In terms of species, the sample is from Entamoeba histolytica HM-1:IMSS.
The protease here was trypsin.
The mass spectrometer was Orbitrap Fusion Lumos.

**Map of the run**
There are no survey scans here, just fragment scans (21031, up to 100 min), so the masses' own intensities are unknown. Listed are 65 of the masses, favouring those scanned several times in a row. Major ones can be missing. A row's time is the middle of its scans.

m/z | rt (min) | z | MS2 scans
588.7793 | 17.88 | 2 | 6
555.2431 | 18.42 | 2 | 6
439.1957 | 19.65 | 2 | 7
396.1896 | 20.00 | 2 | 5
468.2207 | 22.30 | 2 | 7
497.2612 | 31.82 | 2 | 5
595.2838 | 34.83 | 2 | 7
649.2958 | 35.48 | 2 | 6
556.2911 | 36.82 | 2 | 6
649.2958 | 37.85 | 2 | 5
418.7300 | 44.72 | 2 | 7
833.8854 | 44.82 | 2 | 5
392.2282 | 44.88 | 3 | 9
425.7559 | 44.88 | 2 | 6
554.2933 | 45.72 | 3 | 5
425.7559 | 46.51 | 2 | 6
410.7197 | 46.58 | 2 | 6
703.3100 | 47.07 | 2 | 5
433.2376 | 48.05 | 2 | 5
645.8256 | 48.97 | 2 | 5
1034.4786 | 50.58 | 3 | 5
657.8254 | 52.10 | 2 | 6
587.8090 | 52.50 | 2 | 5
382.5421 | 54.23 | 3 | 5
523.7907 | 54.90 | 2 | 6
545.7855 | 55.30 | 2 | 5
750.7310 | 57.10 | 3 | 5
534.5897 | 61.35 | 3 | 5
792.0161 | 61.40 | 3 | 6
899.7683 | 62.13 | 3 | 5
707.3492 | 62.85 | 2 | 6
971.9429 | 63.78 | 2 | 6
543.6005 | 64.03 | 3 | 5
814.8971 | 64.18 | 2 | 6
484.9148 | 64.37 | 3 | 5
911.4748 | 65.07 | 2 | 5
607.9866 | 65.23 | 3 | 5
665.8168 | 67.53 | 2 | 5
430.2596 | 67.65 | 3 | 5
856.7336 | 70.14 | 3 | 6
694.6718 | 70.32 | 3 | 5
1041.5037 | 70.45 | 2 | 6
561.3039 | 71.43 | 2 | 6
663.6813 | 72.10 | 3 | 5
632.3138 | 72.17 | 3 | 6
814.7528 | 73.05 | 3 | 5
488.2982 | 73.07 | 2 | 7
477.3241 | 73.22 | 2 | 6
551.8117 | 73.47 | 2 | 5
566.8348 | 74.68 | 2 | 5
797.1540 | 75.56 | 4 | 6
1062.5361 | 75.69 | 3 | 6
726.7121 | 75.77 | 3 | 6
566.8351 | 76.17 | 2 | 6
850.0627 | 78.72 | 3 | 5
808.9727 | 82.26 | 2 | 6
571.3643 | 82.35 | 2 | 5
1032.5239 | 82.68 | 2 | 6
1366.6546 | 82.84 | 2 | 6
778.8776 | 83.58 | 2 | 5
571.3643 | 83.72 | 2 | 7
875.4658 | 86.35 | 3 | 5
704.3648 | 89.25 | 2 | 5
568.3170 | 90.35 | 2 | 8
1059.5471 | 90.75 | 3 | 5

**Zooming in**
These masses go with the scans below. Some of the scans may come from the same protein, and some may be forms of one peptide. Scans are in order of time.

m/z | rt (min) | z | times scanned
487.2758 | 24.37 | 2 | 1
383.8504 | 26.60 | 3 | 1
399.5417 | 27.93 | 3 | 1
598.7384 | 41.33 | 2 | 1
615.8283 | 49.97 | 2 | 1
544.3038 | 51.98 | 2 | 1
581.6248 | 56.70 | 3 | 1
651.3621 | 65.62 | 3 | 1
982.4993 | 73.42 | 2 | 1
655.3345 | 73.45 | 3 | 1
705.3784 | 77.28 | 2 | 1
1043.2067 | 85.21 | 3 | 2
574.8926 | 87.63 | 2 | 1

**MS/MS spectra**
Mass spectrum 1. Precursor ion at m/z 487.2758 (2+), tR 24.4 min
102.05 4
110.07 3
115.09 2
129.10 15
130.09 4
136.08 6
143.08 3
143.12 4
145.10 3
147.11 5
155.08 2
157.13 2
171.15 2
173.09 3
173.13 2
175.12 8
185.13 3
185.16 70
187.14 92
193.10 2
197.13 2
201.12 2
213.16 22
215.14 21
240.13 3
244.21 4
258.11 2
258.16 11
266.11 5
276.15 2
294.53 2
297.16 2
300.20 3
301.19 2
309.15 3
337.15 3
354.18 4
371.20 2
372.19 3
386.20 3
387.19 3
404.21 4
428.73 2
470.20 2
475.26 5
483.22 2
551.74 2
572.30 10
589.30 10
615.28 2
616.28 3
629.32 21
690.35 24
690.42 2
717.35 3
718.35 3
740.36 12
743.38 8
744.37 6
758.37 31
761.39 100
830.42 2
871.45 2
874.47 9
Fragment matches: int(AT-CO) (145.10), int(AT-H2O) (155.08), int(IA-CO) (157.13), int(AT) (173.09), y1 (175.12), int(IA) (185.13), a2 (185.16), b2 (213.16), y3-NH3 (371.20), y7-H2O²⁺ (372.19), y8-H2O²⁺ (428.73), y4 (475.26), y5 (589.30), y6 (690.35), y7-H2O (743.38), y7-NH3 (744.37), y7 (761.39), y8 (874.47)
Likeliest peptide: VIATNSNVR (0.99)
From: ribose-phosphate diphosphokinase (EHI_035650, C4LXZ5)
Likely interfering peptide: TLEGPAQEK/2 at m/z 486.75, with y1 (147.11), b2 (215.14), y2 (276.15), y3 (404.21), y5 (572.30), y6 (629.32), y7 (758.37), y8 (871.45)

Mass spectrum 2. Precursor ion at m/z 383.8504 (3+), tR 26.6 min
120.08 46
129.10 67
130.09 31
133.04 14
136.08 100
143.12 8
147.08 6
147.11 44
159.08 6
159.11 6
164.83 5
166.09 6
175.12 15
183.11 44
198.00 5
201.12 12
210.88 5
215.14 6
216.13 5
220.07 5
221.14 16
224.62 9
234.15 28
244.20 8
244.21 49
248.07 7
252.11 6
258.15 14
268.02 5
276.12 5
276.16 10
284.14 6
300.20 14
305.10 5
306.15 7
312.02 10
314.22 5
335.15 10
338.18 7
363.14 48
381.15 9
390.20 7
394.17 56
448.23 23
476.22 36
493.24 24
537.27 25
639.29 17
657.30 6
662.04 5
Fragment matches: y1-H2O (129.10), y1-NH3 (130.09), immonium C(cam) (133.04), immonium Y (136.08), y1 (147.11), y2-H2O (216.13), int(C(cam)S-CO) (220.07), y2 (234.15), int(C(cam)S) (248.07), int(NH) (252.11), b3-H2O (363.14), b3 (381.15), y3 (394.17), b4-H2O (476.22), y4 (493.24), b5-H2O (639.29), b5 (657.30)
Likeliest peptide: ENHIYVC(cam)SK (0.95)
From: Uncharacterized protein (EHI_177440, C4LY47)

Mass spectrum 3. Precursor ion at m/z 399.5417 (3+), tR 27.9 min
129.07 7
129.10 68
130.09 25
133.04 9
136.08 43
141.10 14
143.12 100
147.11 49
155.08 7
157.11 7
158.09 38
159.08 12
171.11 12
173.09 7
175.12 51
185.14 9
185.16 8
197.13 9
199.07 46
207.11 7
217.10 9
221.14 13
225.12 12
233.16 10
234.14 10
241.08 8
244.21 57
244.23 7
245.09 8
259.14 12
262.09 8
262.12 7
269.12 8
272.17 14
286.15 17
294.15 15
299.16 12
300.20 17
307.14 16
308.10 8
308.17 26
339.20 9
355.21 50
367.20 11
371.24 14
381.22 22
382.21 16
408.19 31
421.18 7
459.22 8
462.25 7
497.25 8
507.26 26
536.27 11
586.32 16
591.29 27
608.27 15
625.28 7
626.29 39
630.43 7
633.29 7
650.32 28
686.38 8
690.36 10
Fragment matches: y1-H2O (129.10), y1-NH3 (130.09), immonium C(cam) (133.04), a2 (143.12), y1 (147.11), b2 (171.11), y2 (307.14), b3 (308.17), y3 (408.19), int(HPGE) (421.18), b5 (462.25), y4 (507.26), b6 (591.29), b7 (690.36)
Likeliest peptide: AVHPGEVVTC(cam)K (0.99)
From: ribose-phosphate diphosphokinase (EHI_035650, C4LXZ5)

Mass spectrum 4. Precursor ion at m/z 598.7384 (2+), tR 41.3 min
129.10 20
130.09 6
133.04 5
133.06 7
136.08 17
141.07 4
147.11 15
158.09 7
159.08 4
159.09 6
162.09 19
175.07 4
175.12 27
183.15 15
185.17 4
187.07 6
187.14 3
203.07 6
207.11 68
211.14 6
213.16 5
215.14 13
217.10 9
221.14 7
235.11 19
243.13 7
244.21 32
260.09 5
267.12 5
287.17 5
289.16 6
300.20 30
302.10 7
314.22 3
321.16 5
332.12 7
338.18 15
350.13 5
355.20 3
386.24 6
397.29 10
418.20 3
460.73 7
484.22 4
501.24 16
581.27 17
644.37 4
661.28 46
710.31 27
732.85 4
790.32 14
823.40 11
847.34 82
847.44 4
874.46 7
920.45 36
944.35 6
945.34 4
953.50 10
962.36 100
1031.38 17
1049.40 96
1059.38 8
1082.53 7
Fragment matches: immonium C(cam) (133.04), immonium Y (136.08), y1-NH3 (158.09), int(GE-CO) (159.08), int(SD-CO) (175.07), y1 (175.12), int(GE) (187.07), int(SD) (203.07), a2 (207.11), b2-H2O (217.10), b2 (235.11), int(SDG) (260.09), int(DGE) (302.10), y2-NH3 (321.16), b3-H2O (332.12), y2 (338.18), b3 (350.13), y3-NH3 (484.22), y3 (501.24), y4 (661.28), y5 (790.32), y6 (847.34), y7-H2O (944.35), y7-NH3 (945.34), y7 (962.36), y8-H2O (1031.38), y8 (1049.40)
Likeliest peptide: FSDGEC(cam)YYR (0.99)
From: ribose-phosphate diphosphokinase (EHI_035650, C4LXZ5)

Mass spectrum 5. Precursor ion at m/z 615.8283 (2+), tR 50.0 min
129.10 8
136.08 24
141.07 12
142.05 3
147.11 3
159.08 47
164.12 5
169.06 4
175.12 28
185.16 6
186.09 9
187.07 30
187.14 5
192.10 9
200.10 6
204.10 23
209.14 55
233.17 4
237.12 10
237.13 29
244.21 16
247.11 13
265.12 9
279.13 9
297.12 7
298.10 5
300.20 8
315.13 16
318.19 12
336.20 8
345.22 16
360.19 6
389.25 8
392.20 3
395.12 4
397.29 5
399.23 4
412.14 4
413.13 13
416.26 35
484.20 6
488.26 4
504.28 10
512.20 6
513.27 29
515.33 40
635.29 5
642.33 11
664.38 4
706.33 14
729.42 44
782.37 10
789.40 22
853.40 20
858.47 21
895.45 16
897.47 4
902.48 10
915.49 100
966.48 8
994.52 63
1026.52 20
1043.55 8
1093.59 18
Fragment matches: immonium Y (136.08), y1 (175.12), a2 (209.14), b2 (237.13), b3-H2O (318.19), b3 (336.20), y3 (389.25), y4 (504.28), y6 (782.37), y7 (895.45), y8 (994.52), y9 (1093.59)
Likeliest peptide: HVVIYDDLTR (0.99)
From: ribose-phosphate diphosphokinase (EHI_035650, C4LXZ5)

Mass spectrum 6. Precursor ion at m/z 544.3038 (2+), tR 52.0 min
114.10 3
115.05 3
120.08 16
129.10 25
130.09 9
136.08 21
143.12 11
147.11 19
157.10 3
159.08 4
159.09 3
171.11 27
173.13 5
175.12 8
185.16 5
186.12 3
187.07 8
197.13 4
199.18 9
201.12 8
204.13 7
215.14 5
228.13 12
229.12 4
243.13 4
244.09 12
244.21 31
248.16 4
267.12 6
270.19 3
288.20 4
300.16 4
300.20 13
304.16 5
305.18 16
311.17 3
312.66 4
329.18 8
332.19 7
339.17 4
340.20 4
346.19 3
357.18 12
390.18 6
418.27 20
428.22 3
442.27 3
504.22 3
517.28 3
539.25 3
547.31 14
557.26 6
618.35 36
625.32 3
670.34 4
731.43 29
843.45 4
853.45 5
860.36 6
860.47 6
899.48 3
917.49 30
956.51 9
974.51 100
Fragment matches: int(GG) (115.05), y1-H2O (129.10), y1-NH3 (130.09), a2 (143.12), y1 (147.11), int(GT) (159.08), b2 (171.11), int(GE) (187.07), int(EL-CO) (215.14), b3 (228.13), int(EL) (243.13), int(GGE) (244.09), y2 (248.16), int(GEL) (300.16), y3 (305.18), a4 (329.18), b4-H2O (339.17), b4 (357.18), y4 (418.27), y5 (547.31), y6 (618.35), b7 (670.34), y7 (731.43), y8-NH3 (843.45), y8 (860.47), y9-H2O (899.48), y9 (917.49), y10-H2O (956.51), y10 (974.51)
Likeliest peptide: IGGELAELGTK (0.99)
From: ribose-phosphate diphosphokinase (EHI_035650, C4LXZ5)

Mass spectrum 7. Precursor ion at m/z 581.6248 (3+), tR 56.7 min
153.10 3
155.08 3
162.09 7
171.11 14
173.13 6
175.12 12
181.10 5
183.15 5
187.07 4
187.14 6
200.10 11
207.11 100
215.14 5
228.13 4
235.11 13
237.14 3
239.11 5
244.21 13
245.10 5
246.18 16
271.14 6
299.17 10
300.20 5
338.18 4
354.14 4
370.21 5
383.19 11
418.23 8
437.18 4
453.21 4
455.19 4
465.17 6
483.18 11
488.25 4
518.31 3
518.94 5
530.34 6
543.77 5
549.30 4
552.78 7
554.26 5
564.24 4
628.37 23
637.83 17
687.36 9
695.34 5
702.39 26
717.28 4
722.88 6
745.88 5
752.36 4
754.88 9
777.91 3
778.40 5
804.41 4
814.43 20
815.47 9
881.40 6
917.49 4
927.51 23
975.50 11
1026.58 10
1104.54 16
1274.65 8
Fragment matches: int(GE) (187.07), a2 (207.11), b2 (235.11), int(HV) (237.14), int(TH) (239.11), y2 (246.18), int(THV) (338.18), int(DTH) (354.14), int(PIGD) (383.19), y4 (418.23), int(DTHV) (453.21), int(EDTH) (483.18), y6 (628.37), b6 (717.28), y14-H2O²⁺ (745.88), y14²⁺ (754.88), y8 (814.43), y9 (927.51), y10 (1026.58)
Likeliest peptide: SFEDTHVIGEPIGDVK (0.90)
From: ribose-phosphate diphosphokinase (EHI_035650, C4LXZ5)
Likely interfering peptide: VAQAVGIEC(cam)IGDLNKR/3 at m/z 581.65, with b2 (171.11), y1 (175.12), b3 (299.17), b4 (370.21), y4 (530.34), y6 (702.39), y8 (975.50), y9 (1104.54), y11 (1274.65)

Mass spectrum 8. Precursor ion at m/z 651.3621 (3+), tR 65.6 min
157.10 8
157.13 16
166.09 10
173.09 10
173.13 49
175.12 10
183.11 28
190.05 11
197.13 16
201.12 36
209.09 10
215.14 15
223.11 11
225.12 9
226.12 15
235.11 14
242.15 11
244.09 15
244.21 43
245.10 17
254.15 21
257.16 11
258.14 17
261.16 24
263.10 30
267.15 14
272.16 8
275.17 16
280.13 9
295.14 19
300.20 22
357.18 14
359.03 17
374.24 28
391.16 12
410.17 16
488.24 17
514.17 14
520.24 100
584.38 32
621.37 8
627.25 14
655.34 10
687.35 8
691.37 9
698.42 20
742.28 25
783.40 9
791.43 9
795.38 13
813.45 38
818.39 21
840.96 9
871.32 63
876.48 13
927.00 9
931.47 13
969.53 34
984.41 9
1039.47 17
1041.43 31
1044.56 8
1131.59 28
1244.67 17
Fragment matches: a2 (173.13), b2-H2O (183.11), b2 (201.12), b3-H2O (254.15), y2-H2O (257.16), y2-NH3 (258.14), b3 (272.16), y2 (275.17), y3 (374.24), y12²⁺ (691.37), y14²⁺ (791.43), y7 (818.39), y15²⁺ (840.96), y16²⁺ (876.48), y17²⁺ (927.00), y8 (931.47), y9 (1044.56), y10 (1131.59), y11 (1244.67)
Likeliest peptide: VTAVVTHLSLIDDDVVQK (0.99)
From: ribose-phosphate diphosphokinase (EHI_035650, C4LXZ5)

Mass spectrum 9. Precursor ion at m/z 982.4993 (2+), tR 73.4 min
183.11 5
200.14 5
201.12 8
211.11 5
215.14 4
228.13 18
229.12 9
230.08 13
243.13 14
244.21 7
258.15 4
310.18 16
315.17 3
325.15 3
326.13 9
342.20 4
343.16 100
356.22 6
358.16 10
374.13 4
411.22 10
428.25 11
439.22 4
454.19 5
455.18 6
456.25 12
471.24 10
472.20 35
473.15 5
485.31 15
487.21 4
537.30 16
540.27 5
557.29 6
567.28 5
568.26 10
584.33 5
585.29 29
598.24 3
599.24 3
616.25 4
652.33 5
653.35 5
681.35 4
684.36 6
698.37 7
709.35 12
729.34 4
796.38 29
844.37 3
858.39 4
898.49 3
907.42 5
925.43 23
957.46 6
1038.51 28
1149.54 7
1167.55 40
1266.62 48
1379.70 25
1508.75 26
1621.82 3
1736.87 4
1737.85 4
Fragment matches: a2 (200.14), int(DI-CO) (201.12), b2-NH3 (211.11), int(IE-CO) (215.14), b2 (228.13), int(DI) (229.12), int(ND) (230.08), int(IE) (243.13), y2 (310.18), a3 (315.17), b3-H2O (325.15), b3-NH3 (326.13), int(EIV) (342.20), b3 (343.16), int(IEI) (356.22), int(DIE) (358.16), int(SGDN) (374.13), a4 (428.25), b4-NH3 (439.22), b4 (456.25), int(DIEI) (471.24), int(NDIE) (472.20), y4 (537.30), a5 (557.29), b5-H2O (567.28), b5-NH3 (568.26), b5 (585.29), y5 (652.33), b6-NH3 (681.35), b6 (698.37), y6 (709.35), y7 (796.38), y8-H2O (907.42), y8 (925.43), y9 (1038.51), y10-H2O (1149.54), y10 (1167.55), y11 (1266.62), y12 (1379.70), y13 (1508.75), y14 (1621.82), y15 (1736.87)
Likeliest peptide: INDIEIVELESGDNIYK (0.99)
From: Uncharacterized protein (EHI_177440, C4LY47)

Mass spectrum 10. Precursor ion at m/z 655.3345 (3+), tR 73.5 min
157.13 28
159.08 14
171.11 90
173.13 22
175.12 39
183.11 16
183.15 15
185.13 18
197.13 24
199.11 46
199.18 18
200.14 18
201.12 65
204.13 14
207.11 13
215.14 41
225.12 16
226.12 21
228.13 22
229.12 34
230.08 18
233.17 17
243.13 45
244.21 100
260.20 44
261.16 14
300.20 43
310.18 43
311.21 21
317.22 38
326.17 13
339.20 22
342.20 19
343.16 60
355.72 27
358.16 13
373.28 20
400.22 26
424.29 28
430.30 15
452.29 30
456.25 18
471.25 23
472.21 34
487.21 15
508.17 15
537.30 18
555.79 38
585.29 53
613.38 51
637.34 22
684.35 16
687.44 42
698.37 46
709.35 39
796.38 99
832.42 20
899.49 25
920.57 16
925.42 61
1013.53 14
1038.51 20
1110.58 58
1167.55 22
Same neutral mass as scan 9, at another charge and at about the same time. The peaks in common include that scan's b6, y2, y4, y6, y7, y8, y9 and y10.
Fragment matches: a2 (200.14), b2 (228.13), y2 (310.18), int(EIV) (342.20), b3 (343.16), int(DIE) (358.16), b4 (456.25), int(DIEI) (471.25), int(NDIE) (472.21), y4 (537.30), b5 (585.29), b6 (698.37), y6 (709.35), y7 (796.38), y8 (925.42), y9 (1038.51), y10 (1167.55)
Likeliest peptide: INDIEIVELESGDNIYK (0.99)
From: Uncharacterized protein (EHI_177440, C4LY47)

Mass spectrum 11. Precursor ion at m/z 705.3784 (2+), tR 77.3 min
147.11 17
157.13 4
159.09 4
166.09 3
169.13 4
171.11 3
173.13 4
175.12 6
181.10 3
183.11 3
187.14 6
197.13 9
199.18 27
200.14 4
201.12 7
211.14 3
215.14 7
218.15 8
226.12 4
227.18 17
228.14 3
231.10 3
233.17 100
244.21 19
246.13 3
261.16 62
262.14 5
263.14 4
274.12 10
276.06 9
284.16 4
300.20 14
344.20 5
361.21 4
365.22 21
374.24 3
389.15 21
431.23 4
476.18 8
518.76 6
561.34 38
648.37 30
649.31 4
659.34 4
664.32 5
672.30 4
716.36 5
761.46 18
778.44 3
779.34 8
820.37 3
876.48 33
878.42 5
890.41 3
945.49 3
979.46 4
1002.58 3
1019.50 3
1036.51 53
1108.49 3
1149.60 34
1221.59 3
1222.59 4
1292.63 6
Fragment matches: y1 (147.11), int(PV-CO) (169.13), int(PV) (197.13), int(II-CO) (199.18), y2-H2O (200.14), y2-NH3 (201.12), y2 (218.15), int(II) (227.18), a2 (233.17), int(IC(cam)-CO) (246.13), b2 (261.16), int(IC(cam)) (274.12), int(C(cam)D) (276.06), int(SPV) (284.16), int(PVF) (344.20), y3 (365.22), b3 (374.24), int(IC(cam)D) (389.15), int(SPVF) (431.23), int(C(cam)DIS) (476.18), y9²⁺ (518.76), y5 (561.34), y6 (648.37), y7 (761.46), y8 (876.48), y9-NH3 (1019.50), y9 (1036.51), y10 (1149.60)
Likeliest peptide: FIIC(cam)DISPVFAK (0.99)
From: ribose-phosphate diphosphokinase (EHI_035650, C4LXZ5)

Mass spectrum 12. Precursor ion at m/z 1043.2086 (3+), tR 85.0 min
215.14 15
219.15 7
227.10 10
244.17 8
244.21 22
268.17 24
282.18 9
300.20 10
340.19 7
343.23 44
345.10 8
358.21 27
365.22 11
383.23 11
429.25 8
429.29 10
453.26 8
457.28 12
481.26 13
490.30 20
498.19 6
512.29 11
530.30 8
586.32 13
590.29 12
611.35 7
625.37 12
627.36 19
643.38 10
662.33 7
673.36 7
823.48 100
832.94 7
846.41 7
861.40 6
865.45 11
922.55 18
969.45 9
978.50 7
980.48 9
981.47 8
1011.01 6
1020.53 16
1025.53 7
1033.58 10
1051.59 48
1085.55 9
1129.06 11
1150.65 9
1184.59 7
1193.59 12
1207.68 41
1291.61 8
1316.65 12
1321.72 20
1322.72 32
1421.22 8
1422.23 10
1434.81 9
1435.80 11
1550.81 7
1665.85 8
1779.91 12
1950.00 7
Fragment matches: b2 (215.14), b3-H2O (268.17), int(APL) (282.18), y3 (343.23), int(NDD) (345.10), int(PLF) (358.21), b4-H2O (365.22), b4 (383.23), int(APLF) (429.25), y8-NH3²⁺ (453.26), int(PLFV) (457.28), int(PVHF) (481.26), y4 (490.30), int(PLFVE) (586.32), b6-H2O (625.37), y5 (627.36), b6 (643.38), int(PLFVES) (673.36), y7 (823.48), y15²⁺ (832.94), y8 (922.55), y9-H2O (1033.58), y9 (1051.59), y10 (1150.65), y22-NH3²⁺ (1184.59), y11 (1207.68), y12 (1321.72), y12+i (1322.72), y26²⁺ (1421.22), y13 (1434.81)
Likeliest peptide: ITAPLFVESGYGLNDDLNGVEVPVHFPVK picked at isotope +1 (0.90)
From: Aspartate--ammonia ligase, putative (EHI_148470, C4LT17)

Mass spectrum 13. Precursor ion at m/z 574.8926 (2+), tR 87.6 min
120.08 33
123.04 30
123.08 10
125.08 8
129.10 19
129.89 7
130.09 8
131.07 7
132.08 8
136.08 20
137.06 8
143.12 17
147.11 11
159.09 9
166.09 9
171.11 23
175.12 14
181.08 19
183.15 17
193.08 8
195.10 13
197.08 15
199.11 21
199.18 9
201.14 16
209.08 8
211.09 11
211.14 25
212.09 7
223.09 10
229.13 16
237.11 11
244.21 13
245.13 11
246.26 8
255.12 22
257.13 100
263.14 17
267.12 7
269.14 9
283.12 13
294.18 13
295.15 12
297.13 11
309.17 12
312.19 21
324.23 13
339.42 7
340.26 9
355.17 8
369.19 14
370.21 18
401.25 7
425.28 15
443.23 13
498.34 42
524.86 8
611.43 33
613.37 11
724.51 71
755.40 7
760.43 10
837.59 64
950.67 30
Fragment matches: a2 (171.11), y1 (175.12), b2 (199.11), b3-H2O (294.18), b3 (312.19), int(PIL) (324.23), int(ILL) (340.26), b4 (425.28), y4 (498.34), y5 (611.43), y6 (724.51), y7 (837.59), y8 (950.67)
Likeliest peptide: TPILLIPLLR (0.99)
From: Ran binding protein, putative (EHI_010370, C4LYT4)

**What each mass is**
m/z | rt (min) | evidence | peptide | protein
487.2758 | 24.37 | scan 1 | VIATNSNVR | ribose-phosphate diphosphokinase (C4LXZ5)
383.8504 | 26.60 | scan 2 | ENHIYVC(cam)SK | Uncharacterized protein (C4LY47)
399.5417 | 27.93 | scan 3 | AVHPGEVVTC(cam)K | ribose-phosphate diphosphokinase (C4LXZ5)
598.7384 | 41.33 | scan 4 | FSDGEC(cam)YYR | ribose-phosphate diphosphokinase (C4LXZ5)
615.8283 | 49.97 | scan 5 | HVVIYDDLTR | ribose-phosphate diphosphokinase (C4LXZ5)
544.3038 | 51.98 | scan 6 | IGGELAELGTK | ribose-phosphate diphosphokinase (C4LXZ5)
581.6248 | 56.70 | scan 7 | SFEDTHVIGEPIGDVK | ribose-phosphate diphosphokinase (C4LXZ5)
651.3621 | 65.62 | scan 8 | VTAVVTHLSLIDDDVVQK | ribose-phosphate diphosphokinase (C4LXZ5)
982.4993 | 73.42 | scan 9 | INDIEIVELESGDNIYK | Uncharacterized protein (C4LY47)
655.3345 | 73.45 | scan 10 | INDIEIVELESGDNIYK | Uncharacterized protein (C4LY47)
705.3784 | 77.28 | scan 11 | FIIC(cam)DISPVFAK | ribose-phosphate diphosphokinase (C4LXZ5)
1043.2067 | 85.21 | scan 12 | ITAPLFVESGYGLNDDLNGVEVPVHFPVK picked at isotope +1 | Aspartate--ammonia ligase, putative (C4LT17)
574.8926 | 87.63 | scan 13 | TPILLIPLLR | Ran binding protein, putative (C4LYT4)

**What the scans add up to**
- Scans 1, 3, 4, 5, 6, 7, 8 and 11: 8 peptides of ribose-phosphate diphosphokinase (EHI_035650, C4LXZ5). These scans cover residues 47-55, 87-97, 114-124, 217-232, 235-244, 264-281, 290-298 and 310-321 of its 332 residues.
- Scans 2, 9 and 10: 2 peptides of Uncharacterized protein (EHI_177440, C4LY47). These scans cover residues 5-13 and 47-63 of its 932 residues.